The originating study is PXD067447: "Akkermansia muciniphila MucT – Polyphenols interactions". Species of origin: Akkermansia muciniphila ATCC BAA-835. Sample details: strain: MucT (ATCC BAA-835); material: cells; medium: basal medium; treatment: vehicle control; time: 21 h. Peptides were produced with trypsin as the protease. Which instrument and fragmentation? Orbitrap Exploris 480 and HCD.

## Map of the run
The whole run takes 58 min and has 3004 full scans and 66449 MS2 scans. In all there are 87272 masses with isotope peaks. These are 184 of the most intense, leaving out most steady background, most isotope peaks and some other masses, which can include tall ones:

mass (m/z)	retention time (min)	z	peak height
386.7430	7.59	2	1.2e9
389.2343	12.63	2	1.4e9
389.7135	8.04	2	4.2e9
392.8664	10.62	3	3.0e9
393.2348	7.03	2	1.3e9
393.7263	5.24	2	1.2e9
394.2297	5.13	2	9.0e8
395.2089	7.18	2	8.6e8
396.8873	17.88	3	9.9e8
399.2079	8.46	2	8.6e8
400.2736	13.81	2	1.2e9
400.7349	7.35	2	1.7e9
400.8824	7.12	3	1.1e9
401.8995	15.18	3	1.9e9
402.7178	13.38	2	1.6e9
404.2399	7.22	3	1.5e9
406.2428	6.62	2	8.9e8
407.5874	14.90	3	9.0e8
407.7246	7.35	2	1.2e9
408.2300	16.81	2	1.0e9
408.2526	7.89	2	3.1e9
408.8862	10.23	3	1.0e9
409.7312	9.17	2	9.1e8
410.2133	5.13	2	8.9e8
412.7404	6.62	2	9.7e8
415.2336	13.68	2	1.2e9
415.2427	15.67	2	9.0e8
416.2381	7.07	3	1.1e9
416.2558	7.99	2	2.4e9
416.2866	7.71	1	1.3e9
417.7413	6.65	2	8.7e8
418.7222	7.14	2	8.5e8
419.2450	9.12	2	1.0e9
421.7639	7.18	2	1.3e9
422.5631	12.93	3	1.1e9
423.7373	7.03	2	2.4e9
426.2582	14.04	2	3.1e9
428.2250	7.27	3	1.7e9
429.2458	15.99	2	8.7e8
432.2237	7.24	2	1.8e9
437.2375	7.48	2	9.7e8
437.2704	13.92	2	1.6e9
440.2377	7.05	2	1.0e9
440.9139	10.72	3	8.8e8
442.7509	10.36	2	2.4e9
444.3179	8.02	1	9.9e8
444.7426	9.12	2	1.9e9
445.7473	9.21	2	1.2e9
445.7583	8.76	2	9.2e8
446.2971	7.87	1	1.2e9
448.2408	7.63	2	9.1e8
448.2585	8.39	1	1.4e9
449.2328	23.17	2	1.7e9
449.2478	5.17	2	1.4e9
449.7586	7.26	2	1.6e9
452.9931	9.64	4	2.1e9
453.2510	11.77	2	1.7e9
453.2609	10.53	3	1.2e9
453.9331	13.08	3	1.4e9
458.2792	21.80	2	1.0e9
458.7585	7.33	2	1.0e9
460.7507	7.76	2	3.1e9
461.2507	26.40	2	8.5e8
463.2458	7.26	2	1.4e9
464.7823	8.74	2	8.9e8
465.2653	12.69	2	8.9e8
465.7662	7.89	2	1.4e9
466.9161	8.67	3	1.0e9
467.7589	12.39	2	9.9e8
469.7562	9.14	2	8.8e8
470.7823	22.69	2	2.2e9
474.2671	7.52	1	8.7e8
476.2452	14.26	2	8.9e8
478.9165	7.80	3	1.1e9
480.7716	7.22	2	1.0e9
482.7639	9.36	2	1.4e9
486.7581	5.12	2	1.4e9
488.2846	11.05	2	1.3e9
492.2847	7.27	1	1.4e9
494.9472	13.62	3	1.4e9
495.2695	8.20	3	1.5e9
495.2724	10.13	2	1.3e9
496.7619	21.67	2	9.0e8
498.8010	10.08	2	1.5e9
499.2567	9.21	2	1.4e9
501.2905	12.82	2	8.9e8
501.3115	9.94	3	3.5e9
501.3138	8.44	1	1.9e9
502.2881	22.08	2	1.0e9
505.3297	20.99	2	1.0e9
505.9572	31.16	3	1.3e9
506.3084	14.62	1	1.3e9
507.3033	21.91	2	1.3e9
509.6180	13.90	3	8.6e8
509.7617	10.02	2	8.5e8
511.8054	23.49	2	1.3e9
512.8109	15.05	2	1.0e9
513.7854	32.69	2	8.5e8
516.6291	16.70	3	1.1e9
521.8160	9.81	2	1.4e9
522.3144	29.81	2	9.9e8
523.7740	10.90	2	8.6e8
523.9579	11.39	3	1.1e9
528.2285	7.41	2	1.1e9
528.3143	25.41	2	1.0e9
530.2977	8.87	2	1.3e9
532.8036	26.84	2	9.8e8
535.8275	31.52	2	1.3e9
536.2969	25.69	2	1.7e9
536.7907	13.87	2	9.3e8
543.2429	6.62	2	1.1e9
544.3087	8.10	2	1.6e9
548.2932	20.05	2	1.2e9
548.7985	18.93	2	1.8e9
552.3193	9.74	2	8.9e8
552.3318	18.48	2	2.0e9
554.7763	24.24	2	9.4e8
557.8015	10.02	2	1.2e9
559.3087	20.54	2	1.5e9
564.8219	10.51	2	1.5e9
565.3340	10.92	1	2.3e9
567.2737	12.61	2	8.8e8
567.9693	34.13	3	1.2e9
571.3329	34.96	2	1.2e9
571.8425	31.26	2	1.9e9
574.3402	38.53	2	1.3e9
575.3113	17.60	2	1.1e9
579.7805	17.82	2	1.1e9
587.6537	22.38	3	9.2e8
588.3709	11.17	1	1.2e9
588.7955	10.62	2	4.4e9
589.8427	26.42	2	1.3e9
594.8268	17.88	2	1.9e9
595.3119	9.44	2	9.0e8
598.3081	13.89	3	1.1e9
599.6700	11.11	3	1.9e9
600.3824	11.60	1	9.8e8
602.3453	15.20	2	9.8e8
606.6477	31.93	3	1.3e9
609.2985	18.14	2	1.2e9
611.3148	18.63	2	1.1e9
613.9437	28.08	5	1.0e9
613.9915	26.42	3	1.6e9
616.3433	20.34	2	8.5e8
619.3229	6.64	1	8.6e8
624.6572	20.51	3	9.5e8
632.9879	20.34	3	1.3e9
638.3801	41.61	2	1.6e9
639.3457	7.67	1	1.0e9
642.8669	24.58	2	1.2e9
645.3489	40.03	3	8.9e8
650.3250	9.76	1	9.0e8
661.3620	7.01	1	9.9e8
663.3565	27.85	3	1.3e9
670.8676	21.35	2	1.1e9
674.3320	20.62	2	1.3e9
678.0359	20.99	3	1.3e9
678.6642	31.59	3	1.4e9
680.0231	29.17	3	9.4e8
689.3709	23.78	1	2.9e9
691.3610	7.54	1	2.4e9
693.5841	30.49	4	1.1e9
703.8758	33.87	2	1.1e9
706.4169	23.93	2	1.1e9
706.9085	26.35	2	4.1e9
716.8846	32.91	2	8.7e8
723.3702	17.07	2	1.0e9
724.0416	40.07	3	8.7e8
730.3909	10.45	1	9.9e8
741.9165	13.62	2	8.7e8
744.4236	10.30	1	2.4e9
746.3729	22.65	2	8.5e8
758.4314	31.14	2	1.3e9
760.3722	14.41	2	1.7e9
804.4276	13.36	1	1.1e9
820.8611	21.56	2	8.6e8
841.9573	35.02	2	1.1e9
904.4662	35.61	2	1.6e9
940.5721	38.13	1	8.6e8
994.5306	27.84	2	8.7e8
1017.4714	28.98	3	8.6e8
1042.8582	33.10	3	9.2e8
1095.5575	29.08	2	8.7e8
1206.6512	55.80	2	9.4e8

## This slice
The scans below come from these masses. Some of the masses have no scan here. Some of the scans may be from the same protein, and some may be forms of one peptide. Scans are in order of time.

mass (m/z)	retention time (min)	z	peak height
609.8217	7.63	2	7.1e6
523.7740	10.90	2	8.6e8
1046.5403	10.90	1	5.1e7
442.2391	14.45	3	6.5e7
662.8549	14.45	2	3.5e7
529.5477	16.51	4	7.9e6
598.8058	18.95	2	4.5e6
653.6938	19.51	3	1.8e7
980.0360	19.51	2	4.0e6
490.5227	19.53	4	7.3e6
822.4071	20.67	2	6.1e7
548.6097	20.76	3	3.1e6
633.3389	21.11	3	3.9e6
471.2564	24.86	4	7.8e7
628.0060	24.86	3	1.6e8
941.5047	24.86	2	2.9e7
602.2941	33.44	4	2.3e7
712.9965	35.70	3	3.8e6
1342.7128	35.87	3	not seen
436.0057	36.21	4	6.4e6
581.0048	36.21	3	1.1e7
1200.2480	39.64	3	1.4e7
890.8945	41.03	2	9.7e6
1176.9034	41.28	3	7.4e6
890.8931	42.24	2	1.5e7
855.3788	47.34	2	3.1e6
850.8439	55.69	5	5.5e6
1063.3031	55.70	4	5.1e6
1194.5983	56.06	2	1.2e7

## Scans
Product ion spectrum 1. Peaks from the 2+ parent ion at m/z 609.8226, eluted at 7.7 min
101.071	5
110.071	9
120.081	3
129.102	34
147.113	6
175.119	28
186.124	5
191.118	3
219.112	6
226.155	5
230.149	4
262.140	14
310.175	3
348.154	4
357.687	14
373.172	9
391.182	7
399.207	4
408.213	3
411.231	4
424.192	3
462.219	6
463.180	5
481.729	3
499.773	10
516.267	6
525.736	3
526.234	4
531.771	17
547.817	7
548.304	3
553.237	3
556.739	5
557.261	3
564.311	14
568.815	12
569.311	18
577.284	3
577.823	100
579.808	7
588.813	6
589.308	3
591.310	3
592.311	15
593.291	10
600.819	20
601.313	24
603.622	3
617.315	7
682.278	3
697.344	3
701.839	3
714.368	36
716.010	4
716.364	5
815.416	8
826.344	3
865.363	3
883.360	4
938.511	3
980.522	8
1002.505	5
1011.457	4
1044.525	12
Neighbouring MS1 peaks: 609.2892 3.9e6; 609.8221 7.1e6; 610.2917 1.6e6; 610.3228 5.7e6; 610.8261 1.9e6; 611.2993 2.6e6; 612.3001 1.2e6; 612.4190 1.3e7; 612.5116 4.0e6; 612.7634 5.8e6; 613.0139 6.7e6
Ions assigned: 175.119 = y1 | 1044.525 = b9 | 980.522 = b9-CH4SO | 577.823 = precursor-CH4SO 2+ | 600.819 = precursor-H2O 2+ | 601.313 = precursor-NH3 2+
Putative peptide: M[+15.9949]RIEEAAARR
Probability: 0.60
Also possible: none in contention

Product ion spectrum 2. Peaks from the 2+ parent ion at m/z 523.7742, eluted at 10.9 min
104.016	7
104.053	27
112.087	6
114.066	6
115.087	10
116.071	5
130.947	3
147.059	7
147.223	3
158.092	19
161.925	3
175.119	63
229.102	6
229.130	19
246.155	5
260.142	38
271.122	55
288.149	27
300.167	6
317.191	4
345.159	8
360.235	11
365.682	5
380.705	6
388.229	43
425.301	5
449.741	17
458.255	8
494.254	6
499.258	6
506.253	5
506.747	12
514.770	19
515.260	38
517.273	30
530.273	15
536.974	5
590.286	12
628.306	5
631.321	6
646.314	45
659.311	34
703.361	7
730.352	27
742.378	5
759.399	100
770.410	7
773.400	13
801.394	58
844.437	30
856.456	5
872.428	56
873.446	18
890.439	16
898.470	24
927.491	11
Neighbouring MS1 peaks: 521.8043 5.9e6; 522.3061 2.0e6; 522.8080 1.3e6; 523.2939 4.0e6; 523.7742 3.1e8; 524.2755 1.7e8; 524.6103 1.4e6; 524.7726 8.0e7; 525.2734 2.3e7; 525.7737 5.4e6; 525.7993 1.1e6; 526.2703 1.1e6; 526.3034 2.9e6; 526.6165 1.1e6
Ions assigned: 175.119 = y1 | 246.155 = y2 | 317.191 = y3 | 388.229 = y4 | 517.273 = y5 | 646.314 = y6 | 759.399 = y7 | 458.255 = y8 2+ | 288.149 = b2 | 530.273 = b4 | 659.311 = b5 | 730.352 = b6 | 365.682 = b6 2+ | 801.394 = b7 | 872.428 = b8 | 158.092 = y1-NH3 | 229.130 = y2-NH3 | 300.167 = y3-NH3 | 499.258 = y5-H2O | 628.306 = y6-H2O | 742.378 = y7-NH3 | 898.470 = y8-NH3 | 449.741 = y8-NH3 2+ | 271.122 = b2-NH3 | 631.321 = a5 | 773.400 = a7 | 844.437 = a8 | 514.770 = precursor-H2O 2+ | 515.260 = precursor-NH3 2+ | 104.053 = Imm-M | 112.087 = Imm-R-NH3
Putative peptide: MRIEEAAAR
Probability: 0.99
Also possible: none in contention

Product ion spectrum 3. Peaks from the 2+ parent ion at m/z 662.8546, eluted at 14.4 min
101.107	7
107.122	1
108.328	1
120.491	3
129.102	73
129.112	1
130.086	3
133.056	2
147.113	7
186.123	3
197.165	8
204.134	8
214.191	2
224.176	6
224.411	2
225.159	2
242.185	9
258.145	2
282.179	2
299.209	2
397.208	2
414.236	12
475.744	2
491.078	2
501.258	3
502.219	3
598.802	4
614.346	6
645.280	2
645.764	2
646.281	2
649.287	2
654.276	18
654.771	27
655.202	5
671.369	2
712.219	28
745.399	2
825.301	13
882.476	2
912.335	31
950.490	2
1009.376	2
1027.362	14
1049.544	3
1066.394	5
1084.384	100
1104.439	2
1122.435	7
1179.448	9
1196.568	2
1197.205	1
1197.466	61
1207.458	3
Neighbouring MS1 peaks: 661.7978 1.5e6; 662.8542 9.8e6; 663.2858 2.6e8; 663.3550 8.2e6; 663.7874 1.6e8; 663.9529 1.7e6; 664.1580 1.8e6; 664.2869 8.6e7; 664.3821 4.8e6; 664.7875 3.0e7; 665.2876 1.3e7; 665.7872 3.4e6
Ions assigned: 147.113 = y1 | 745.399 = y6 | 882.476 = y7 | 598.802 = y10 2+ | 186.123 = b2 | 950.490 = b8 | 475.744 = b8 2+ | 1049.544 = b9 | 129.102 = y1-H2O | 130.086 = y1-NH3 | 258.145 = y2-H2O | 101.107 = a1
Putative peptide: KGWAHLQEVEK
Probability: 0.90
Also possible: none in contention

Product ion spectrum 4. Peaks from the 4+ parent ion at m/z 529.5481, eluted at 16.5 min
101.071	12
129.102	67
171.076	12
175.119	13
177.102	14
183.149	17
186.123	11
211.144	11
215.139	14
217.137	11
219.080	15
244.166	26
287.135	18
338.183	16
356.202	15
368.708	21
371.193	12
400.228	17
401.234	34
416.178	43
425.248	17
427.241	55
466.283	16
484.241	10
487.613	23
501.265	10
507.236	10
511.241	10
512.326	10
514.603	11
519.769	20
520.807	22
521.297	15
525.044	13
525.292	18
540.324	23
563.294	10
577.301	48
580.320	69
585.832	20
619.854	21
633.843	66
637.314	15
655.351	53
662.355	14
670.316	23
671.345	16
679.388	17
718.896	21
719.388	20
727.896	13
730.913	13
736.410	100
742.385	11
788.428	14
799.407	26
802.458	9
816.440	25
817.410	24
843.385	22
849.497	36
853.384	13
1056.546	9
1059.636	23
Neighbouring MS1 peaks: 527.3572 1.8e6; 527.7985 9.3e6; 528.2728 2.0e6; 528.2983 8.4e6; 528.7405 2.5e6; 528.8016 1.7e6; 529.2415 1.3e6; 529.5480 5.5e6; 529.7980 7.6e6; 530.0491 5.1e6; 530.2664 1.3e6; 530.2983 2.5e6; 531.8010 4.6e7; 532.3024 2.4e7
Ions assigned: 175.119 = y1 | 338.183 = y2 | 580.320 = y4 | 679.388 = y5 | 736.410 = y6 | 368.708 = y6 2+ | 849.497 = y7 | 425.248 = y7 2+ | 1059.636 = y9 | 730.913 = y13 2+ | 487.613 = y13 3+ | 788.428 = y14 2+ | 356.202 = b3 | 427.241 = b4 | 540.324 = b5 | 655.351 = b6 | 742.385 = b7 | 799.407 = b8 | 1056.546 = b10 | 577.301 = b11 2+ | 633.843 = b12 2+ | 718.896 = b14 2+ | 563.294 = y4-NH3 | 719.388 = y6-NH3 | 585.832 = y10-H2O 2+ | 519.769 = b10-H2O 2+ | 816.440 = b16-H2O 2+ | 525.044 = precursor-H2O 4+ | 525.292 = precursor-NH3 4+ | 183.149 = internal-PI-CO | 186.123 = internal-GK | 211.144 = internal-PI | 371.193 = internal-AAID | 101.071 = Imm-Q
Putative peptide: RQAAIDSGKEPIIGVNKYR
Probability: 0.99
Also possible: none in contention

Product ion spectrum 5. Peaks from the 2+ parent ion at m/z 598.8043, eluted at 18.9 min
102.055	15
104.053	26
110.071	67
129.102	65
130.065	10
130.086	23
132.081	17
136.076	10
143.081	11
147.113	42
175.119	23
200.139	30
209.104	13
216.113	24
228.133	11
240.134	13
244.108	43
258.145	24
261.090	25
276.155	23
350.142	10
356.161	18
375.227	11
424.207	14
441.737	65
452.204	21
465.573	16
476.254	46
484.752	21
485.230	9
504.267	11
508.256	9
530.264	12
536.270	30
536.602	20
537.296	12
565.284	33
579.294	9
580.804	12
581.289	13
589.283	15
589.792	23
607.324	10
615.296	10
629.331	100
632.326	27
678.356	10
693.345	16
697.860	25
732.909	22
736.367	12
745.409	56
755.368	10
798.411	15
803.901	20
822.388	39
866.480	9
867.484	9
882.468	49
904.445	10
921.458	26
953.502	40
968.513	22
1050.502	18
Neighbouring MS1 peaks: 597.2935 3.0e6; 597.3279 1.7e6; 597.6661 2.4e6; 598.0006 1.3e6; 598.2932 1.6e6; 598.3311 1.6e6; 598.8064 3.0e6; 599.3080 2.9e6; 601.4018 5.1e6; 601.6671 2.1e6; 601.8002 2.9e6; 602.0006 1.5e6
Against scan 3, this peptide measures about 128.10 Da lighter. Shared peaks include scan 3's y1, y6 and y7. Shifted by that mass: that scan's b8 to 822.388 (b7 here), b9 to 921.458 (b8 here).
Ions assigned: 147.113 = y1 | 276.155 = y2 | 375.227 = y3 | 504.267 = y4 | 632.326 = y5 | 745.409 = y6 | 882.468 = y7 | 441.737 = y7 2+ | 953.502 = y8 | 244.108 = b2 | 452.204 = b4 | 565.284 = b5 | 693.345 = b6 | 822.388 = b7 | 921.458 = b8 | 1050.502 = b9 | 129.102 = y1-H2O | 130.086 = y1-NH3 | 258.145 = y2-H2O | 615.296 = y5-NH3 | 216.113 = a2 | 424.207 = a4 | 537.296 = a5 | 209.104 = internal-AH | 102.055 = Imm-E | 110.071 = Imm-H
Putative peptide: GWAHLQEVEK
Probability: 0.99
Also possible: none in contention

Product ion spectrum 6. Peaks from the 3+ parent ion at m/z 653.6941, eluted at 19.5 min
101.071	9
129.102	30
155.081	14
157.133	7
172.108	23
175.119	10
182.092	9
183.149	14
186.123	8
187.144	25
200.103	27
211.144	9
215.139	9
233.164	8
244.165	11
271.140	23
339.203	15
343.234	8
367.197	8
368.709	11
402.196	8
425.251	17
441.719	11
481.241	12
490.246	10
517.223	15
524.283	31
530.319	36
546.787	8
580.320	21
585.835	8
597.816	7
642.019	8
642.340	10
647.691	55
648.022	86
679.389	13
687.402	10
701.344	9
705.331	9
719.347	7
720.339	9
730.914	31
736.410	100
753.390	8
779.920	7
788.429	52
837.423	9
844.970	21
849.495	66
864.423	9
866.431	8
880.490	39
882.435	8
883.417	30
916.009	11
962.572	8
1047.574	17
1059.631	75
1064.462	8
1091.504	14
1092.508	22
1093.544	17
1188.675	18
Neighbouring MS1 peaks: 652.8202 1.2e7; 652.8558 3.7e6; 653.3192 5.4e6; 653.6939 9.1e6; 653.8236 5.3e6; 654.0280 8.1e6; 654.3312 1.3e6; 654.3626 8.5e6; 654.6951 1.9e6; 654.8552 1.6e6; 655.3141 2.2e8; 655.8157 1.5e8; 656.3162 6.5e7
Compared with scan 4, this peptide measures about 156.10 Da lighter. Shared peaks include that scan's y5, y6, y6 2+, y7, y7 2+, y9, y13 2+ and y14 2+. Shifted by that mass: that scan's b3 to 200.103 (b2 here), b4 to 271.140 (b3 here).
Ions assigned: 175.119 = y1 | 580.320 = y4 | 679.389 = y5 | 736.410 = y6 | 368.709 = y6 2+ | 849.495 = y7 | 425.251 = y7 2+ | 962.572 = y8 | 1059.631 = y9 | 530.319 = y9 2+ | 1188.675 = y10 | 687.402 = y12 2+ | 730.914 = y13 2+ | 788.429 = y14 2+ | 844.970 = y15 2+ | 880.490 = y16 2+ | 916.009 = y17 2+ | 200.103 = b2 | 271.140 = b3 | 585.835 = y10-H2O 2+ | 779.920 = y14-NH3 2+ | 182.092 = b2-H2O | 367.197 = b4-NH3 | 481.241 = b5-H2O | 753.390 = b8-H2O | 882.435 = b9-H2O | 883.417 = b9-NH3 | 441.719 = b9-H2O 2+ | 490.246 = b10-H2O 2+ | 1093.544 = b11-NH3 | 546.787 = b11-H2O 2+ | 101.071 = a1 | 172.108 = a2 | 647.691 = precursor-H2O 3+ | 648.022 = precursor-NH3 3+ | 183.149 = internal-PI-CO | 186.123 = internal-GK | 211.144 = internal-PI | 402.196 = internal-SGKE
Putative peptide: QAAIDSGKEPIIGVNKYR
Probability: 0.99
Also possible: none in contention

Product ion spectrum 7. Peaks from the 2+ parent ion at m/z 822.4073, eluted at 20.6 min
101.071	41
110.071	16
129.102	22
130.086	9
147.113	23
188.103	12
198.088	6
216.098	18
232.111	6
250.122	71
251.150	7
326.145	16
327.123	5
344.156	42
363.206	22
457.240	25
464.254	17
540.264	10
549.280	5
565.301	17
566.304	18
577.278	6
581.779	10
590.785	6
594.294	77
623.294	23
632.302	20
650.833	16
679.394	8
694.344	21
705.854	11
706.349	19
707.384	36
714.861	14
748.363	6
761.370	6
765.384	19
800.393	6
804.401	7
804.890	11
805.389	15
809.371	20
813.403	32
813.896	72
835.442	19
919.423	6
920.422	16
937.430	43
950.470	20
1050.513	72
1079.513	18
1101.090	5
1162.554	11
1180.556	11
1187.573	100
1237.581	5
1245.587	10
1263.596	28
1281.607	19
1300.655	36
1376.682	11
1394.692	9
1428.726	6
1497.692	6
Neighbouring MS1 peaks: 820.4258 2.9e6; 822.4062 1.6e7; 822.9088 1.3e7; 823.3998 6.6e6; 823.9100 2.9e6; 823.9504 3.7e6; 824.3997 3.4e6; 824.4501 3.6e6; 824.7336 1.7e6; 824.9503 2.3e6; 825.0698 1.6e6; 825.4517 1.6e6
Ions assigned: 147.113 = y1 | 250.122 = y2 | 363.206 = y3 | 464.254 = y4 | 565.301 = y5 | 694.344 = y6 | 809.371 = y7 | 937.430 = y8 | 1050.513 = y9 | 1187.573 = y10 | 1300.655 = y11 | 650.833 = y11 2+ | 1428.726 = y12 | 714.861 = y12 2+ | 765.384 = y13 2+ | 216.098 = b2 | 344.156 = b3 | 457.240 = b4 | 594.294 = b5 | 707.384 = b6 | 835.442 = b7 | 950.470 = b8 | 1079.513 = b9 | 540.264 = b9 2+ | 1180.556 = b10 | 590.785 = b10 2+ | 1281.607 = b11 | 1394.692 = b12 | 1497.692 = b13 | 129.102 = y1-H2O | 130.086 = y1-NH3 | 232.111 = y2-H2O | 919.423 = y8-H2O | 705.854 = y12-H2O 2+ | 706.349 = y12-NH3 2+ | 198.088 = b2-H2O | 326.145 = b3-H2O | 577.278 = b5-NH3 | 1162.554 = b10-H2O | 581.779 = b10-H2O 2+ | 1263.596 = b11-H2O | 632.302 = b11-H2O 2+ | 1376.682 = b12-H2O | 188.103 = a2 | 566.304 = a5 | 813.403 = precursor-H2O 2+ | 813.896 = precursor-NH3 2+ | 251.150 = internal-LH | 101.071 = Imm-Q | 110.071 = Imm-H
Putative peptide: NTQLHLQDETTICK
Probability: 0.99
Also possible: none in contention

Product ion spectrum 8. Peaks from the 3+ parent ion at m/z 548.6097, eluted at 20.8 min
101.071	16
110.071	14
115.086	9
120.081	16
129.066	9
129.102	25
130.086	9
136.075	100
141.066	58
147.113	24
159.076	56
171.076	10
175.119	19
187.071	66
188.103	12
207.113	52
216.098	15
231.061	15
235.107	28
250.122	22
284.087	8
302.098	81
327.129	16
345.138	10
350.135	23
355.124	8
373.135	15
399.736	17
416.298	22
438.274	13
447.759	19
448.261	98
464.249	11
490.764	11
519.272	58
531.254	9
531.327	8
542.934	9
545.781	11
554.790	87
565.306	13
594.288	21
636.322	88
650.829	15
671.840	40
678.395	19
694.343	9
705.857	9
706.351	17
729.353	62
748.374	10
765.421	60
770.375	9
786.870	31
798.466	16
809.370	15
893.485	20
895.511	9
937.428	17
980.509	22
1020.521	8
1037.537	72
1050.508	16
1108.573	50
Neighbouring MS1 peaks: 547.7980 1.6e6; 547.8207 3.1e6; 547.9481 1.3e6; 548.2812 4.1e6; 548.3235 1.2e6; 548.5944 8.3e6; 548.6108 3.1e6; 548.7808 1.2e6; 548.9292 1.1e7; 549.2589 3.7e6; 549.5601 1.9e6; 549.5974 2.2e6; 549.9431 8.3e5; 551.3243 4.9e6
Same neutral mass as scan 7, in a different charge state and at about the same time. Recurring here: scan 7's y2, y4, y5, y6, y7, y8, y9 and y11 2+.
Ions assigned: 147.113 = y1 | 250.122 = y2 | 464.249 = y4 | 565.306 = y5 | 694.343 = y6 | 809.370 = y7 | 937.428 = y8 | 1050.508 = y9 | 650.829 = y11 2+ | 216.098 = b2 | 129.102 = y1-H2O | 130.086 = y1-NH3 | 705.857 = y12-H2O 2+ | 706.351 = y12-NH3 2+ | 327.129 = b3-NH3 | 531.254 = b9-H2O 2+ | 188.103 = a2 | 542.934 = precursor-NH3 3+ | 101.071 = Imm-Q | 110.071 = Imm-H
Putative peptide: NTQLHLQDETTICK
Probability: 0.99
Also possible: none in contention
Likely co-fragmented peptide: ADDAYAGSQSFDRLK/3 at m/z 548.60, with 187.071 = b2 | 302.098 = b3 | 373.135 = b4 | 416.298 = y3 | 531.327 = y4 | 678.395 = y5 | 765.421 = y6 | 893.485 = y7 | 980.509 = y8 | 1037.537 = y9 | 1108.573 = y10

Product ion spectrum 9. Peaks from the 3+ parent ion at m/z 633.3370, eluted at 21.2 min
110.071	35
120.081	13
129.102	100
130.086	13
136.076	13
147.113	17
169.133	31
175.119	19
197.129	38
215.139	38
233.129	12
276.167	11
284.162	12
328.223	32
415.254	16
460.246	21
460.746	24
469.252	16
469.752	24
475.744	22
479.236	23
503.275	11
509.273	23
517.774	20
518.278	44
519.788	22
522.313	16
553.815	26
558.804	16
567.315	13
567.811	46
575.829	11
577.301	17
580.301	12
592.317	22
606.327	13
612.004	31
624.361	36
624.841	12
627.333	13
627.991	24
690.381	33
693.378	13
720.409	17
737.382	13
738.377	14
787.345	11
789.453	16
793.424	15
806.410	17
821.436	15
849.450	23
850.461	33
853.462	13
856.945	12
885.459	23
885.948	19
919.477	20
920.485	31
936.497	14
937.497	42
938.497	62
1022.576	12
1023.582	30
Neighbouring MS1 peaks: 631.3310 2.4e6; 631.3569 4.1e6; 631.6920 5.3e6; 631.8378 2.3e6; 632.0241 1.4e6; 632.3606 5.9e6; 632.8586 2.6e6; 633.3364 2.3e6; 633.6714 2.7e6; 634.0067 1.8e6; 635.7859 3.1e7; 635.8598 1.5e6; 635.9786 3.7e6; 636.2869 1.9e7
Compared with scan 3, this peptide measures about 573.29 Da heavier. The peaks in common include scan 3's b8 2+ and y1. Moved by the same mass, divided by the ion's charge: that scan's y10 2+ to 885.459 (y16 2+ here).
Ions assigned: 147.113 = y1 | 479.236 = y5 | 592.317 = y6 | 720.409 = y7 | 849.450 = y8 | 856.945 = y15 2+ | 885.459 = y16 2+ | 580.301 = b5 | 693.378 = b6 | 821.436 = b7 | 475.744 = b8 2+ | 129.102 = y1-H2O | 130.086 = y1-NH3 | 853.462 = y16-CH4SO 2+ | 612.004 = precursor-CH4SO 3+ | 627.333 = precursor-H2O 3+ | 110.071 = Imm-H
Putative peptide: KGWAHLQEVEKLGGM[+15.9949]AK
Probability: 0.99
Also possible: none in contention

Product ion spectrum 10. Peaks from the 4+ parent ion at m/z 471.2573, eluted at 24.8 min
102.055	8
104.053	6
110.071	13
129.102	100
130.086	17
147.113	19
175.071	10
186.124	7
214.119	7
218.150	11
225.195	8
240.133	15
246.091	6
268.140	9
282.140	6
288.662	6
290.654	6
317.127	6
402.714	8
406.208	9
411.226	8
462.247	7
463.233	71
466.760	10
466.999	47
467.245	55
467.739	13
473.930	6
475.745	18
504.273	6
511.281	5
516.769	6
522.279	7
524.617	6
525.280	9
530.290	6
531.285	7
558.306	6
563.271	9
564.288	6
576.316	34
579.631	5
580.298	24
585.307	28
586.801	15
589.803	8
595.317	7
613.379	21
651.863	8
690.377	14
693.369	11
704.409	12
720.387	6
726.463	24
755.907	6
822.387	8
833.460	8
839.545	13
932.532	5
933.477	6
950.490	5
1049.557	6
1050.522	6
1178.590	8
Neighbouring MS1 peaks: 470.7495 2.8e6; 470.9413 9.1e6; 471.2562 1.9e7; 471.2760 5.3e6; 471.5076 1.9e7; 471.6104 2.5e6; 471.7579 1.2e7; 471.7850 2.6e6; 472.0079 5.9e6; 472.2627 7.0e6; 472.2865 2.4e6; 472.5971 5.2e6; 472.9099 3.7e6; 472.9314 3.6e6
Relative to scan 9, this peptide measures about 15.99 Da lighter. Shared peaks include that scan's b5, b8 2+ and y1. Moved by the same mass: that scan's y6 to 576.316, y7 to 704.409, y8 to 833.460.
Ions assigned: 147.113 = y1 | 218.150 = y2 | 406.208 = y4 | 463.233 = y5 | 576.316 = y6 | 288.662 = y6 2+ | 704.409 = y7 | 833.460 = y8 | 932.532 = y9 | 466.760 = y9 2+ | 531.285 = y10 2+ | 595.317 = y11 2+ | 651.863 = y12 2+ | 720.387 = y13 2+ | 755.907 = y14 2+ | 504.273 = y14 3+ | 585.307 = y16 3+ | 186.124 = b2 | 580.298 = b5 | 290.654 = b5 2+ | 411.226 = b7 2+ | 950.490 = b8 | 475.745 = b8 2+ | 1049.557 = b9 | 525.280 = b9 2+ | 1178.590 = b10 | 589.803 = b10 2+ | 473.930 = b12 3+ | 129.102 = y1-H2O | 130.086 = y1-NH3 | 522.279 = y10-H2O 2+ | 586.801 = y11-NH3 2+ | 563.271 = b5-NH3 | 282.140 = b5-NH3 2+ | 402.714 = b7-NH3 2+ | 516.769 = b9-NH3 2+ | 466.999 = precursor-NH3 4+ | 246.091 = internal-GGM | 317.127 = internal-GGMA | 102.055 = Imm-E | 104.053 = Imm-M | 110.071 = Imm-H
Putative peptide: KGWAHLQEVEKLGGMAK
Probability: 0.99
Also possible: none in contention

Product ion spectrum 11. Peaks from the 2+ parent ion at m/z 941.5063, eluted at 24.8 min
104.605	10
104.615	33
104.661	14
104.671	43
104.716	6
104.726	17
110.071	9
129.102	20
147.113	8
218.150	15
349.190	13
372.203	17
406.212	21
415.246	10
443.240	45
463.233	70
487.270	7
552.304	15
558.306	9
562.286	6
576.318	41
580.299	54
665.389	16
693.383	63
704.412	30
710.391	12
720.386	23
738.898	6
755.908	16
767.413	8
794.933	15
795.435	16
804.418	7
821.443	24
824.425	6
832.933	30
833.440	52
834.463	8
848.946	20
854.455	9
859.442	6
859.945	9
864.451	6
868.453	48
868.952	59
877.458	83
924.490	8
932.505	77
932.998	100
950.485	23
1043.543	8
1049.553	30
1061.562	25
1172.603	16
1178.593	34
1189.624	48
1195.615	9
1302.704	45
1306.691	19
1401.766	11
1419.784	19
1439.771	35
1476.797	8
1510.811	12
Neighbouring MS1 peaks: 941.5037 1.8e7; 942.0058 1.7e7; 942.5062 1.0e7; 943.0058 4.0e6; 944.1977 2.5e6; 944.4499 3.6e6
The same neutral mass as scan 10, at another charge and at about the same time. Recurring here: scan 10's y1, y2, y4, y5, y6, y7, y13 2+ and y14 2+.
Ions assigned: 147.113 = y1 | 218.150 = y2 | 349.190 = y3 | 406.212 = y4 | 463.233 = y5 | 576.318 = y6 | 704.412 = y7 | 1061.562 = y10 | 1189.624 = y11 | 1302.704 = y12 | 1439.771 = y13 | 720.386 = y13 2+ | 1510.811 = y14 | 755.908 = y14 2+ | 848.946 = y15 2+ | 877.458 = y16 2+ | 372.203 = b3 | 443.240 = b4 | 580.299 = b5 | 693.383 = b6 | 821.443 = b7 | 950.485 = b8 | 1049.553 = b9 | 1178.593 = b10 | 1306.691 = b11 | 1419.784 = b12 | 710.391 = b12 2+ | 1476.797 = b13 | 738.898 = b13 2+ | 767.413 = b14 2+ | 832.933 = b15 2+ | 868.453 = b16 2+ | 129.102 = y1-H2O | 1172.603 = y11-NH3 | 562.286 = b5-H2O | 804.418 = b7-NH3 | 1401.766 = b12-H2O | 824.425 = b15-NH3 2+ | 859.442 = b16-H2O 2+ | 859.945 = b16-NH3 2+ | 415.246 = a4 | 552.304 = a5 | 665.389 = a6 | 932.998 = precursor-NH3 2+ | 110.071 = Imm-H | 833.440 = b15 2+ isotope | 868.952 = b16 2+ isotope
Putative peptide: KGWAHLQEVEKLGGMAK
Probability: 0.99
Also possible: none in contention

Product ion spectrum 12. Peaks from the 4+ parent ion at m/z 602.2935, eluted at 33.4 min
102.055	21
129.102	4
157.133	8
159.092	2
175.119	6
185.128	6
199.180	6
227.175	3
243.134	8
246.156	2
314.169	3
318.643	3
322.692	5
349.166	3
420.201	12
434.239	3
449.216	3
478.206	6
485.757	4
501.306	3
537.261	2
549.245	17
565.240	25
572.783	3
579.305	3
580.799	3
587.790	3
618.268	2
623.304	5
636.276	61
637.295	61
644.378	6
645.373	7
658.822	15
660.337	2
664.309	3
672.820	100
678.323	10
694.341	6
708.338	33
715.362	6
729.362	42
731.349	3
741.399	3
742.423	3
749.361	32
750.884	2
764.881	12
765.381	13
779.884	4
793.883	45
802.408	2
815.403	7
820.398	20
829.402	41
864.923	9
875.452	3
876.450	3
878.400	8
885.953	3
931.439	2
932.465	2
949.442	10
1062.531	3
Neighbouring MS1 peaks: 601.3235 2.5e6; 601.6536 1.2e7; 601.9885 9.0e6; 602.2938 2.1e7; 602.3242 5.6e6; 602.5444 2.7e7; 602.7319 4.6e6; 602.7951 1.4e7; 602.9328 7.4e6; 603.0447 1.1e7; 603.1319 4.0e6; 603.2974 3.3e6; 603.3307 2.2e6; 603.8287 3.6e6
Ions assigned: 175.119 = y1 | 246.156 = y2 | 420.201 = y3 | 549.245 = y4 | 636.276 = y5 | 318.643 = y5 2+ | 749.361 = y6 | 820.398 = y7 | 949.442 = y8 | 1062.531 = y9 | 741.399 = b6 | 485.757 = b9 2+ | 537.261 = b10 2+ | 637.295 = b12 2+ | 672.820 = b13 2+ | 729.362 = b14 2+ | 793.883 = b15 2+ | 829.402 = b16 2+ | 618.268 = y5-H2O | 731.349 = y6-H2O | 931.439 = y8-H2O | 664.309 = b13-NH3 2+ | 157.133 = internal-AL-CO | 185.128 = internal-AL | 243.134 = internal-LE | 314.169 = internal-ALE | 102.055 = Imm-E
Putative peptide: LRAERDSAACEAALEALSEC[+71.0371]AR
Probability: 0.75
Also possible: none in contention

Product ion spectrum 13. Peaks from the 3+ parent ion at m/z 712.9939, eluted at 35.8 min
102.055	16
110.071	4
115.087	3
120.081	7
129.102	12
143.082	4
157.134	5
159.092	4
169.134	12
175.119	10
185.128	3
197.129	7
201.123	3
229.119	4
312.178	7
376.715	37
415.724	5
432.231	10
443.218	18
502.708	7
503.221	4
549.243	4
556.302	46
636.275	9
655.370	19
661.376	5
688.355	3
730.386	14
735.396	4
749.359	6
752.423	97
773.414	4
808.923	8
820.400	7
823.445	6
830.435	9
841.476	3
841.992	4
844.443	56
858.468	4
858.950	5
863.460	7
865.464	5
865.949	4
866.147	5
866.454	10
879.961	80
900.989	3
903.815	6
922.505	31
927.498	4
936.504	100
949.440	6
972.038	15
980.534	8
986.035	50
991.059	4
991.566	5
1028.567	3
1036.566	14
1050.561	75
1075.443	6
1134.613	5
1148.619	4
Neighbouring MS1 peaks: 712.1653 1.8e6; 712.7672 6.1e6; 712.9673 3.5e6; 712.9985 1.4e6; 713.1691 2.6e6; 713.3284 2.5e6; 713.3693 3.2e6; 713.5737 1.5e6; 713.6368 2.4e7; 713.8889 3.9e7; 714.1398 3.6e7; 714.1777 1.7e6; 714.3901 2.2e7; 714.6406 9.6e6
Ions assigned: 175.119 = y1 | 549.243 = y4 | 636.275 = y5 | 749.359 = y6 | 820.400 = y7 | 949.440 = y8 | 502.708 = b10 2+ | 1075.443 = b11 | 102.055 = Imm-E
Putative peptide: AERDSAACEAALEALSEC[+71.0371]AR
Probability: 0.40
Also possible: none in contention

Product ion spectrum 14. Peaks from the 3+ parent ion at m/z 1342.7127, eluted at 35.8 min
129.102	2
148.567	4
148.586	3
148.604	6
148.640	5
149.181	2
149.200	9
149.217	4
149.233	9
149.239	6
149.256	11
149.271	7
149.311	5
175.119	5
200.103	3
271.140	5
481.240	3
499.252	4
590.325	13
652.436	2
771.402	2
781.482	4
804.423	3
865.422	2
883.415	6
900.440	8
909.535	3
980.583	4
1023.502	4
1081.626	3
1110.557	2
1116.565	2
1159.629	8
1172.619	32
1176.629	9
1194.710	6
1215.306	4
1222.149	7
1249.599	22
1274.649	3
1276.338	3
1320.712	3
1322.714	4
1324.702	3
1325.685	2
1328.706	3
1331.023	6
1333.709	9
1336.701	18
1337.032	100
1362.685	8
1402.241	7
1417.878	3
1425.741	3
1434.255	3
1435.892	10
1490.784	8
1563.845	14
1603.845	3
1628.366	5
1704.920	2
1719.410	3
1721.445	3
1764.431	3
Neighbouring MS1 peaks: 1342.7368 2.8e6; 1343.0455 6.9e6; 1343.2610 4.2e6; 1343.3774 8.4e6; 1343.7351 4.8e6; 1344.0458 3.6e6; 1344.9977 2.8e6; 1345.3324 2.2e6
Relative to scan 6, this peptide measures about 2067.06 Da heavier. The peaks in common include scan 6's b2, b3 and y1. Moved by the same mass, divided by the ion's charge: scan 6's y6 2+ to 1402.241 (y24 2+ here), y9 2+ to 1563.845 (y27 2+ here), y13 2+ to 1764.431 (y31 2+ here).
Ions assigned: 175.119 = y1 | 590.325 = y5 | 804.423 = y7 | 1159.629 = y10 | 1274.649 = y11 | 1402.241 = y24 2+ | 1563.845 = y27 2+ | 1628.366 = y28 2+ | 1764.431 = y31 2+ | 1276.338 = y34 3+ | 200.103 = b2 | 271.140 = b3 | 499.252 = b5 | 771.402 = b8 | 900.440 = b9 | 1434.255 = b26 2+ | 1490.784 = b27 2+ | 481.240 = b5-H2O | 883.415 = b9-NH3 | 1425.741 = b26-NH3 2+ | 1336.701 = precursor-H2O 3+ | 1337.032 = precursor-NH3 3+
Putative peptide: QAAIDSGKEPIIGVNKYRLEQEAQIDILEVDNTTVR
Probability: 0.90
Also possible: none in contention
Likely co-fragmented peptide: LKVPTLEGAATIKLPEGTQNGMIFR/2 at m/z 1342.75, with 652.436 = b6 | 781.482 = b7 | 909.535 = b9 | 980.583 = b10 | 1023.502 = y9 | 1081.626 = b11 | 1194.710 = b12 | 1249.599 = y11 | 1362.685 = y12 | 1435.892 = b14

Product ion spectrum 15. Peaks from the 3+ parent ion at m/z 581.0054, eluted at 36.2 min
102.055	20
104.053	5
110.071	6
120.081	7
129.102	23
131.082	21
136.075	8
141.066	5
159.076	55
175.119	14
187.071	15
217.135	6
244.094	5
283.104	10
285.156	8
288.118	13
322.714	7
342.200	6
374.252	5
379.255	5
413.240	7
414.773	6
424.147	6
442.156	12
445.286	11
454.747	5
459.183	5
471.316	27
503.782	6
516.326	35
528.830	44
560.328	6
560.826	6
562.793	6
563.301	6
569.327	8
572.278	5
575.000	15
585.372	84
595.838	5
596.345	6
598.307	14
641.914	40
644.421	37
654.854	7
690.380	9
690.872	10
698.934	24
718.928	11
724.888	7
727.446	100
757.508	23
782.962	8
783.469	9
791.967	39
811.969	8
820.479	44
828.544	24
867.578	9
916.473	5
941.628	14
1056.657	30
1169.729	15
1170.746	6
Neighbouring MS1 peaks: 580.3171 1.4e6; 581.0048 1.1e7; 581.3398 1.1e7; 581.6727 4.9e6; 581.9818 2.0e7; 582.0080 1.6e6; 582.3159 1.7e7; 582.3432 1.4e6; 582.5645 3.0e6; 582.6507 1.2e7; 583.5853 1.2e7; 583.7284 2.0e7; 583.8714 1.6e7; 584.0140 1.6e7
Ions assigned: 175.119 = y1 | 374.252 = y3 | 445.286 = y4 | 516.326 = y5 | 644.421 = y6 | 322.714 = y6 2+ | 757.508 = y7 | 379.255 = y7 2+ | 828.544 = y8 | 414.773 = y8 2+ | 941.628 = y9 | 471.316 = y9 2+ | 1056.657 = y10 | 528.830 = y10 2+ | 1169.729 = y11 | 585.372 = y11 2+ | 641.914 = y12 2+ | 698.934 = y13 2+ | 727.446 = y14 2+ | 791.967 = y15 2+ | 820.479 = y16 2+ | 159.076 = b2 | 288.118 = b3 | 459.183 = b5 | 718.928 = y14-NH3 2+ | 782.962 = y15-H2O 2+ | 811.969 = y16-NH3 2+ | 141.066 = b2-H2O | 442.156 = b5-NH3 | 131.082 = a2 | 575.000 = precursor-H2O 3+ | 187.071 = internal-GE | 244.094 = internal-GEG | 285.156 = internal-GNL | 342.200 = internal-LLD | 413.240 = internal-LDLA | 102.055 = Imm-E | 783.469 = y15-H2O 2+ isotope
Putative peptide: TGEGNLLDLAIKAAKAR
Probability: 0.99
Also possible: none in contention

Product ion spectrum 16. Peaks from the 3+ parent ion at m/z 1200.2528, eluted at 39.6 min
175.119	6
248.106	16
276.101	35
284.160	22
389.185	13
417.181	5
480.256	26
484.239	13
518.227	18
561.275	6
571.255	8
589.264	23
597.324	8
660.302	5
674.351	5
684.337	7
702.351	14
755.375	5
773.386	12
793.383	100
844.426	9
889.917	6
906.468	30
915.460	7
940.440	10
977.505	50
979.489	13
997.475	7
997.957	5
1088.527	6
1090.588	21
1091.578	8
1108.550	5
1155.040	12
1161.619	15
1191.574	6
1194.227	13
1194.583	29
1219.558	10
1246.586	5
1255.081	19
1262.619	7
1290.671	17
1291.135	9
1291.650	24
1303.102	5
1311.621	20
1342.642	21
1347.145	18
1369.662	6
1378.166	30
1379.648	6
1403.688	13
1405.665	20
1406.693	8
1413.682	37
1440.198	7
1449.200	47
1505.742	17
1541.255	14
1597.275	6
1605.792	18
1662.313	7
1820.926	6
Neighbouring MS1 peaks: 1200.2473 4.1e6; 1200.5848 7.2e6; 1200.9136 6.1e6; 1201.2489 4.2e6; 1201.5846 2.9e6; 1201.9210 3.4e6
Ions assigned: 175.119 = y1 | 480.256 = y4 | 793.383 = y7 | 906.468 = y8 | 977.505 = y9 | 1090.588 = y10 | 1161.619 = y11 | 1290.671 = y12 | 1605.792 = y15 | 1820.926 = y17 | 979.489 = y18 2+ | 1262.619 = y23 2+ | 1291.135 = y24 2+ | 1342.642 = y25 2+ | 1378.166 = y26 2+ | 1413.682 = y27 2+ | 1449.200 = y28 2+ | 1505.742 = y29 2+ | 1541.255 = y30 2+ | 1662.313 = y32 2+ | 1108.550 = y32 3+ | 276.101 = b2 | 389.185 = b3 | 518.227 = b4 | 589.264 = b5 | 702.351 = b6 | 773.386 = b7 | 844.426 = b8 | 915.460 = b9 | 889.917 = b17 2+ | 940.440 = b18 2+ | 997.475 = b19 2+ | 1155.040 = b22 2+ | 1219.558 = b23 2+ | 1255.081 = b24 2+ | 1311.621 = b25 2+ | 1347.145 = b26 2+ | 1403.688 = b27 2+ | 1369.662 = y26-NH3 2+ | 1440.198 = y28-H2O 2+ | 1597.275 = y31-NH3 2+ | 571.255 = b5-H2O | 684.337 = b6-H2O | 755.375 = b7-H2O | 1088.527 = b21-H2O 2+ | 1303.102 = b25-NH3 2+ | 248.106 = a2 | 674.351 = a6 | 1194.227 = precursor-H2O 3+ | 1194.583 = precursor-NH3 3+ | 417.181 = internal-C[+71.0371]IE
Putative peptide: TC[+71.0371]IEALAAACGHTQSLHTNSLDEAIALPTDFSAR
Probability: 0.75
Also possible: none in contention

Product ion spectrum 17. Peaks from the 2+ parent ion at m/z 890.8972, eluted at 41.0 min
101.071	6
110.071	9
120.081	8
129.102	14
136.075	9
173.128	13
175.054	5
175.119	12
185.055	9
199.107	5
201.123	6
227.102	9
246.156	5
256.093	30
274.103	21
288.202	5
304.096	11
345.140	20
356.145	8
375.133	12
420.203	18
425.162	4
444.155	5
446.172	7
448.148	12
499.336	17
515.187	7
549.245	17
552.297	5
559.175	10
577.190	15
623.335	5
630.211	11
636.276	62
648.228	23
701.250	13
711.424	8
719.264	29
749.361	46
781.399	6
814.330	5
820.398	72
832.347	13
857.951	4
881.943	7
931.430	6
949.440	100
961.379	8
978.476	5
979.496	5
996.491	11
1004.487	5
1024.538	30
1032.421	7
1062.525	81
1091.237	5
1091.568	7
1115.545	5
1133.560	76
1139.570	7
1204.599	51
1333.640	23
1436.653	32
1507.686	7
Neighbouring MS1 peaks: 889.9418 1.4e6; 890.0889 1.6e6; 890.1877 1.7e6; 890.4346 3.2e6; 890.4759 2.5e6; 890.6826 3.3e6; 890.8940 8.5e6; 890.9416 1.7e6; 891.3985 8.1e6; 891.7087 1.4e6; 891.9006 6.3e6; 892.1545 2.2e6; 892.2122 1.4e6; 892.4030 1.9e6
Ions assigned: 175.119 = y1 | 246.156 = y2 | 420.203 = y3 | 549.245 = y4 | 636.276 = y5 | 749.361 = y6 | 820.398 = y7 | 949.440 = y8 | 1062.525 = y9 | 1133.560 = y10 | 1204.599 = y11 | 1333.640 = y12 | 1436.653 = y13 | 1507.686 = y14 | 274.103 = b3 | 345.140 = b4 | 448.148 = b5 | 577.190 = b6 | 648.228 = b7 | 719.264 = b8 | 832.347 = b9 | 1032.421 = b11 | 931.430 = y8-H2O | 1115.545 = y10-H2O | 185.055 = b2-H2O | 256.093 = b3-H2O | 701.250 = b8-H2O | 173.128 = internal-LS-CO | 175.054 = internal-AC | 201.123 = internal-LS | 304.096 = internal-EC[+71.0371] | 375.133 = internal-EC[+71.0371]A
Putative peptide: DSAACEAALEALSEC[+71.0371]AR
Probability: 0.90
Also possible: none in contention

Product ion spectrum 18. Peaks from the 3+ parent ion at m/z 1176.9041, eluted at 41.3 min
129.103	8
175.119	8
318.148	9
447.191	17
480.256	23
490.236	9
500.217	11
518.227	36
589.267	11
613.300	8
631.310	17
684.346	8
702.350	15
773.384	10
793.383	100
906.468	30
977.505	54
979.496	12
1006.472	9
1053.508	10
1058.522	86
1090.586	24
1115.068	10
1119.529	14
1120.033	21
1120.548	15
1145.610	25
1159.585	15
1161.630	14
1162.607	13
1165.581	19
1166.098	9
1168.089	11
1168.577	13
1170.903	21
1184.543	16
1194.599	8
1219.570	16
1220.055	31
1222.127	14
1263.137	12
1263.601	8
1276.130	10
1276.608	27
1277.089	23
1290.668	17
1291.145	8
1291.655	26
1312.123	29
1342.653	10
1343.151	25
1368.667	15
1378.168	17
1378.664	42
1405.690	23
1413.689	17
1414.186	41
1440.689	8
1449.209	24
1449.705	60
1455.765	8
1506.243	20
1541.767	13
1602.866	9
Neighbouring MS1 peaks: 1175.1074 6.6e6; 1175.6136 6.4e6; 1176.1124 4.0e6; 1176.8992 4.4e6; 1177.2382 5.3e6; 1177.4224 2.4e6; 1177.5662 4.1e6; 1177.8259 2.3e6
Ions assigned: 175.119 = y1 | 480.256 = y4 | 793.383 = y7 | 906.468 = y8 | 977.505 = y9 | 1090.586 = y10 | 1161.630 = y11 | 1290.668 = y12 | 1405.690 = y13 | 979.496 = y18 2+ | 1194.599 = y22 2+ | 1263.137 = y23 2+ | 1343.151 = y25 2+ | 1378.664 = y26 2+ | 1414.186 = y27 2+ | 1449.705 = y28 2+ | 1506.243 = y29 2+ | 1541.767 = y30 2+ | 318.148 = b3 | 447.191 = b4 | 518.227 = b5 | 631.310 = b6 | 702.350 = b7 | 773.384 = b8 | 1184.543 = b23 2+ | 1220.055 = b24 2+ | 1276.608 = b25 2+ | 1312.123 = b26 2+ | 1368.667 = b27 2+ | 1440.689 = y28-H2O 2+ | 500.217 = b5-H2O | 613.300 = b6-H2O | 684.346 = b7-H2O | 1053.508 = b21-H2O 2+ | 490.236 = a5 | 1170.903 = precursor-H2O 3+
Putative peptide: TCIEALAAACGHTQ[+0.9840]SLHTNSLDEAIALPTDFSAR
Probability: 0.35
Also possible: TCIEALAAACGHTQSLHTN[+0.9840]SLDEAIALPTDFSAR, probability 0.25; TCIEALAAACGHTQSLHTNSLDEAIALPTDFSAR at M+1, probability 0.25

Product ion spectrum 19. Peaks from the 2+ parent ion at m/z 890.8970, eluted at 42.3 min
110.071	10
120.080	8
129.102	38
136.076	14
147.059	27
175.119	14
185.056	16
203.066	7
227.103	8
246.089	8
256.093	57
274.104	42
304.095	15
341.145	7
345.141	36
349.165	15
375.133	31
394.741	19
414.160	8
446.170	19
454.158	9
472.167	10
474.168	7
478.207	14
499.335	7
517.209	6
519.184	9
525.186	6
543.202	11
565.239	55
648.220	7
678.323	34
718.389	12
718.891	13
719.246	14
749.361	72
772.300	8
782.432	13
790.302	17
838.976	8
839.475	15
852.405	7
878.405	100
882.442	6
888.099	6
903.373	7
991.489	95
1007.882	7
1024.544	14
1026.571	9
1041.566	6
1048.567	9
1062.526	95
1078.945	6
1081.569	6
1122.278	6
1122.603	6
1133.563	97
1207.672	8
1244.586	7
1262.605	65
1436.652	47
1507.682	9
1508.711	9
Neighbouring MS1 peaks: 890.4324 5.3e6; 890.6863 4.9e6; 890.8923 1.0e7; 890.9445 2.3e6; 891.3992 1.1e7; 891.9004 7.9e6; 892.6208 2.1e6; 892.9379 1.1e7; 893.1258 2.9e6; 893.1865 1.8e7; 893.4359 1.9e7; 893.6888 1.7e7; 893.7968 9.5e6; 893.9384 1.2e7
Same precursor as scan 17. A modification may sit on another residue here, which would move the fragments between the two sites. The peaks in common include scan 17's b3, b4, y1, y13 and y14.
Ions assigned: 175.119 = y1 | 349.165 = y3 | 478.207 = y4 | 565.239 = y5 | 678.323 = y6 | 749.361 = y7 | 878.405 = y8 | 991.489 = y9 | 1062.526 = y10 | 1133.563 = y11 | 1262.605 = y12 | 1436.652 = y13 | 1507.682 = y14 | 203.066 = b2 | 274.104 = b3 | 345.141 = b4 | 519.184 = b5 | 790.302 = b8 | 1244.586 = y12-H2O | 185.056 = b2-H2O | 256.093 = b3-H2O | 772.300 = b8-H2O | 246.089 = internal-AC[+71.0371] | 304.095 = internal-C[+71.0371]E | 375.133 = internal-AC[+71.0371]E | 446.170 = internal-AAC[+71.0371]E
Putative peptide: DSAAC[+71.0371]EAALEALSECAR
Probability: 0.90
Also possible: none in contention

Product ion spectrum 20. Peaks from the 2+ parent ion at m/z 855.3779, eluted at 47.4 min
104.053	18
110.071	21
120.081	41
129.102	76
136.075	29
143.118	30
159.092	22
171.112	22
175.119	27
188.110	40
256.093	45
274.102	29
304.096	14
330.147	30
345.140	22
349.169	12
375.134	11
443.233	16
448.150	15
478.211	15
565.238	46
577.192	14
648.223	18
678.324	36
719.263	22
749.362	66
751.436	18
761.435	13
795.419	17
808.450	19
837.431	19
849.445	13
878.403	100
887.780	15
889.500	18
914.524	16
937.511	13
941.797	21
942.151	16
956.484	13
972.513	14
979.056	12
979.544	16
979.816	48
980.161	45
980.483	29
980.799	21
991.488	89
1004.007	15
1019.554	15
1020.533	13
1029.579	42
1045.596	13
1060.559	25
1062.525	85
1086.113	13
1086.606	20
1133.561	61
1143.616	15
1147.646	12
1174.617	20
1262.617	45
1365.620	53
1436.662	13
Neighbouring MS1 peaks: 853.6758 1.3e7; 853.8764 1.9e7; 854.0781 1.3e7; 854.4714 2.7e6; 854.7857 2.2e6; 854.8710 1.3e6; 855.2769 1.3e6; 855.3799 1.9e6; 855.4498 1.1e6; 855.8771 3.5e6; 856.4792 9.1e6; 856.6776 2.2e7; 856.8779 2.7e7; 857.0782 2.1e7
Relative to scan 19, this peptide measures about 71.04 Da lighter. The peaks in common include scan 19's y5, y6, y7, y8, y9, y10, y11 and y12. Moved by the same mass: that scan's b5 to 448.150, b8 to 719.263, y13 to 1365.620, y14 to 1436.662.
Ions assigned: 175.119 = y1 | 349.169 = y3 | 478.211 = y4 | 565.238 = y5 | 678.324 = y6 | 749.362 = y7 | 878.403 = y8 | 991.488 = y9 | 1062.525 = y10 | 1133.561 = y11 | 1262.617 = y12 | 1365.620 = y13 | 1436.662 = y14 | 274.102 = b3 | 345.140 = b4 | 448.150 = b5 | 577.192 = b6 | 648.223 = b7 | 719.263 = b8 | 256.093 = b3-H2O | 304.096 = internal-ACE | 375.134 = internal-AACE
Putative peptide: DSAACEAALEALSECAR
Probability: 0.99
Also possible: none in contention

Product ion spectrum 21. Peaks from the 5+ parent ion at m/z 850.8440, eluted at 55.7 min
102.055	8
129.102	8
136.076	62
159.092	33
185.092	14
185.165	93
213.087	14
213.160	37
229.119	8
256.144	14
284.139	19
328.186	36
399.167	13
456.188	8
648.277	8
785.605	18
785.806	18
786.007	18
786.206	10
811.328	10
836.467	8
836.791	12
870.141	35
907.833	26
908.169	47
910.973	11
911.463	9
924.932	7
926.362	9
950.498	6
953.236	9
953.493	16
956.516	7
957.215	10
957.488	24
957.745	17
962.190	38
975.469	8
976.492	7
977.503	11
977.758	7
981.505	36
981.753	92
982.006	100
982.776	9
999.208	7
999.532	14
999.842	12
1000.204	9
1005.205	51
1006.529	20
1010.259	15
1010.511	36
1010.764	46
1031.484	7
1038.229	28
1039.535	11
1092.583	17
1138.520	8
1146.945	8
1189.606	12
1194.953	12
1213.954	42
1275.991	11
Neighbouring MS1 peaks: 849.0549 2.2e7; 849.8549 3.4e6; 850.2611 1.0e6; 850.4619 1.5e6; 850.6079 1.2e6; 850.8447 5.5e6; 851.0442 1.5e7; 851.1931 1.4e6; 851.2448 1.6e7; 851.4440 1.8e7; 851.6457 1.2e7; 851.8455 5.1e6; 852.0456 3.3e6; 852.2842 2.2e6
Ions assigned: 836.467 = y22 3+ | 870.141 = y23 3+ | 907.833 = y24 3+ | 962.190 = y25 3+ | 1005.205 = y26 3+ | 1038.229 = y27 3+ | 1092.583 = y28 3+ | 1146.945 = y29 3+ | 1194.953 = y31 3+ | 1213.954 = y32 3+ | 1275.991 = y33 3+ | 213.160 = b2 | 328.186 = b3 | 975.469 = b9 | 1138.520 = b10 | 129.102 = y1-H2O | 185.165 = a2 | 185.092 = internal-DP-CO | 213.087 = internal-DP | 229.119 = internal-ID | 256.144 = internal-PW-CO | 284.139 = internal-PW | 399.167 = internal-DPW | 456.188 = internal-DPWG | 648.277 = internal-PWGGSY | 102.055 = Imm-E | 136.076 = Imm-Y | 159.092 = Imm-W | 908.169 = y24 3+ isotope
Putative peptide: VIDPWGGSYYVEYLTNELIRKGWAHLQEVEKLGGMAK
Probability: 0.90
Also possible: none in contention

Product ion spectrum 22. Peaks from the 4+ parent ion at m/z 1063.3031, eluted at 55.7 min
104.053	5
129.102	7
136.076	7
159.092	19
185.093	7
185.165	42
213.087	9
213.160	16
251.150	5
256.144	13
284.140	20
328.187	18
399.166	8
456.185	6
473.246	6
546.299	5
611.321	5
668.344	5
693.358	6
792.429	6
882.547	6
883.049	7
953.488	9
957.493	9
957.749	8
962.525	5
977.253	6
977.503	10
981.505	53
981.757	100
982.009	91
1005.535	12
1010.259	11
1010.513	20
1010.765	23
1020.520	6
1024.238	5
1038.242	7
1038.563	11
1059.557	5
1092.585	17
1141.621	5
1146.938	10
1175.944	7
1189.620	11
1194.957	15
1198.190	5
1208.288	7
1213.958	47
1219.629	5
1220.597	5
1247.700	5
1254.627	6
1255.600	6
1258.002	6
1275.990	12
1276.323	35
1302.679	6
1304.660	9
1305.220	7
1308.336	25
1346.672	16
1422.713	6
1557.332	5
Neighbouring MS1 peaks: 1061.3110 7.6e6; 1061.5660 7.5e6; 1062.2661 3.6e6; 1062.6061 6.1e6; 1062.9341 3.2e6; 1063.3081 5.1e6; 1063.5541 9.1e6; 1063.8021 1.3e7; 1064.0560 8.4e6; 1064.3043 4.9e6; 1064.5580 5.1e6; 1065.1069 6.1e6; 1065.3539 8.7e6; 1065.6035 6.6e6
The same neutral mass as scan 21, in a different charge state and at about the same time. Recurring here: scan 21's b2, b3, y27 3+, y28 3+, y29 3+, y31 3+, y32 3+ and y33 3+.
Ions assigned: 1189.620 = y11 | 1038.242 = y27 3+ | 1092.585 = y28 3+ | 1146.938 = y29 3+ | 1175.944 = y30 3+ | 1194.957 = y31 3+ | 1213.958 = y32 3+ | 1275.990 = y33 3+ | 1308.336 = y34 3+ | 981.505 = y34 4+ | 1346.672 = y35 3+ | 1010.259 = y35 4+ | 213.160 = b2 | 328.187 = b3 | 611.321 = b5 | 668.344 = b6 | 129.102 = y1-H2O | 185.165 = a2 | 399.166 = internal-DPW | 456.185 = internal-DPWG | 104.053 = Imm-M | 136.076 = Imm-Y | 159.092 = Imm-W | 981.757 = y34 4+ isotope | 982.009 = y34 4+ 2nd isotope | 1010.513 = y35 4+ isotope | 1010.765 = y35 4+ 2nd isotope | 1276.323 = y33 3+ isotope
Putative peptide: VIDPWGGSYYVEYLTNELIRKGWAHLQEVEKLGGMAK
Probability: 0.90
Also possible: none in contention

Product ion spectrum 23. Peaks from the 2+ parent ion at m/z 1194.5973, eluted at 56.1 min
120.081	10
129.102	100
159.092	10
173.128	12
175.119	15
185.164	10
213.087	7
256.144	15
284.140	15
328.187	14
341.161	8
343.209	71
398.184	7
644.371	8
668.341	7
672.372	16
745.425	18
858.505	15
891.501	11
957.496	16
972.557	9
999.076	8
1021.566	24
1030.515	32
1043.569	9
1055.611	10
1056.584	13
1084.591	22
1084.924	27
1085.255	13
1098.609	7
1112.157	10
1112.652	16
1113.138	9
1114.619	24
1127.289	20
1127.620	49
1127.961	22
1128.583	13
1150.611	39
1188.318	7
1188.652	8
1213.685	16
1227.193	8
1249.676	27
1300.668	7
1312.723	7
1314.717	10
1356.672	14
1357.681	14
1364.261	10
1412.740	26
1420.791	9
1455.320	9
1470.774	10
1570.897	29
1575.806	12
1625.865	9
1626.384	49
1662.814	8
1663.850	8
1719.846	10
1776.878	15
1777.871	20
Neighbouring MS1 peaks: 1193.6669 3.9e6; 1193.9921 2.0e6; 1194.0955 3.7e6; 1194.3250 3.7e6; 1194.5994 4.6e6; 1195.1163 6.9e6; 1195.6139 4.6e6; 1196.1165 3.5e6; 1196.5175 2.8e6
Ions assigned: 175.119 = y1 | 644.371 = y5 | 745.425 = y6 | 858.505 = y7 | 1021.566 = y8 | 1150.611 = y9 | 1249.676 = y10 | 1412.740 = y11 | 1575.806 = y12 | 1719.846 = y14 | 1776.878 = y15 | 1030.515 = y17 2+ | 328.187 = b3 | 668.341 = b6 | 185.164 = a2 | 341.161 = internal-PWG | 398.184 = internal-PWGG | 159.092 = Imm-W | 1777.871 = y15 isotope
Putative peptide: VIDPWGGSYYVEYLTNELIR at M+1
Probability: 0.99
Also possible: none in contention

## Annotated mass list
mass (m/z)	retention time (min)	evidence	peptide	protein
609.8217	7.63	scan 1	M[+15.9949]RIEEAAARR (uncertain)	methylmalonyl-CoA mutase (B2UNS8), if the peptide is right
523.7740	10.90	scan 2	MRIEEAAAR	methylmalonyl-CoA mutase (B2UNS8)
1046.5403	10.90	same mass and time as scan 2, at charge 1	MRIEEAAAR	methylmalonyl-CoA mutase (B2UNS8)
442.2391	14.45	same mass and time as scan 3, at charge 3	KGWAHLQEVEK	methylmalonyl-CoA mutase (B2UNS8)
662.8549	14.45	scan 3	KGWAHLQEVEK	methylmalonyl-CoA mutase (B2UNS8)
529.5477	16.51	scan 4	RQAAIDSGKEPIIGVNKYR	methylmalonyl-CoA mutase (B2UNS8)
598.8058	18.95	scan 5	GWAHLQEVEK	methylmalonyl-CoA mutase (B2UNS8)
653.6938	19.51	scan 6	QAAIDSGKEPIIGVNKYR	methylmalonyl-CoA mutase (B2UNS8)
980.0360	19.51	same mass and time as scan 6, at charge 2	QAAIDSGKEPIIGVNKYR	methylmalonyl-CoA mutase (B2UNS8)
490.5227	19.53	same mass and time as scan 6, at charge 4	QAAIDSGKEPIIGVNKYR	methylmalonyl-CoA mutase (B2UNS8)
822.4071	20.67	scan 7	NTQLHLQDETTICK	methylmalonyl-CoA mutase (B2UNS8)
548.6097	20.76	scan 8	NTQLHLQDETTICK	methylmalonyl-CoA mutase (B2UNS8)
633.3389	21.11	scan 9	KGWAHLQEVEKLGGM[+15.9949]AK	methylmalonyl-CoA mutase (B2UNS8)
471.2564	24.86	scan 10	KGWAHLQEVEKLGGMAK	methylmalonyl-CoA mutase (B2UNS8)
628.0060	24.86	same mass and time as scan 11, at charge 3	KGWAHLQEVEKLGGMAK	methylmalonyl-CoA mutase (B2UNS8)
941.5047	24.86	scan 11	KGWAHLQEVEKLGGMAK	methylmalonyl-CoA mutase (B2UNS8)
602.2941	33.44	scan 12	LRAERDSAACEAALEALSEC[+71.0371]AR (uncertain)	methylmalonyl-CoA mutase (B2UNS8), if the peptide is right
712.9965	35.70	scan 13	AERDSAACEAALEALSEC[+71.0371]AR (only a guess)	methylmalonyl-CoA mutase (B2UNS8), if the peptide is right
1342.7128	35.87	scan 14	QAAIDSGKEPIIGVNKYRLEQEAQIDILEVDNTTVR	methylmalonyl-CoA mutase (B2UNS8)
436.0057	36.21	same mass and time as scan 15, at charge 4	TGEGNLLDLAIKAAKAR	methylmalonyl-CoA mutase (B2UNS8)
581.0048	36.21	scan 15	TGEGNLLDLAIKAAKAR	methylmalonyl-CoA mutase (B2UNS8)
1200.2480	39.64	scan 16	TC[+71.0371]IEALAAACGHTQSLHTNSLDEAIALPTDFSAR (uncertain)	methylmalonyl-CoA mutase (B2UNS8), if the peptide is right
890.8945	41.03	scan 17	DSAACEAALEALSEC[+71.0371]AR	methylmalonyl-CoA mutase (B2UNS8)
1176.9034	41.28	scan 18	TCIEALAAACGHTQ[+0.9840]SLHTNSLDEAIALPTDFSAR (uncertain)	methylmalonyl-CoA mutase (B2UNS8)
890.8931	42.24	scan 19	DSAAC[+71.0371]EAALEALSECAR	methylmalonyl-CoA mutase (B2UNS8)
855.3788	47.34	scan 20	DSAACEAALEALSECAR	methylmalonyl-CoA mutase (B2UNS8)
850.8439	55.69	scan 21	VIDPWGGSYYVEYLTNELIRKGWAHLQEVEKLGGMAK	methylmalonyl-CoA mutase (B2UNS8)
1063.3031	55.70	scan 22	VIDPWGGSYYVEYLTNELIRKGWAHLQEVEKLGGMAK	methylmalonyl-CoA mutase (B2UNS8)
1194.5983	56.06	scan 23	VIDPWGGSYYVEYLTNELIR at M+1	methylmalonyl-CoA mutase (B2UNS8)

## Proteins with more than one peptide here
- Scans 2, 3, 4, 5, 6, 7, 8, 9, 10, 11, 14, 15, 17, 18, 19, 20, 21, 22 and 23: 13 peptides of methylmalonyl-CoA mutase (Amuc_1983, B2UNS8). These scans cover residues 339-372, 376-426, 435-480 and 495-528 of its 714 residues. Scans 1, 12, 13 and 16 may belong here too.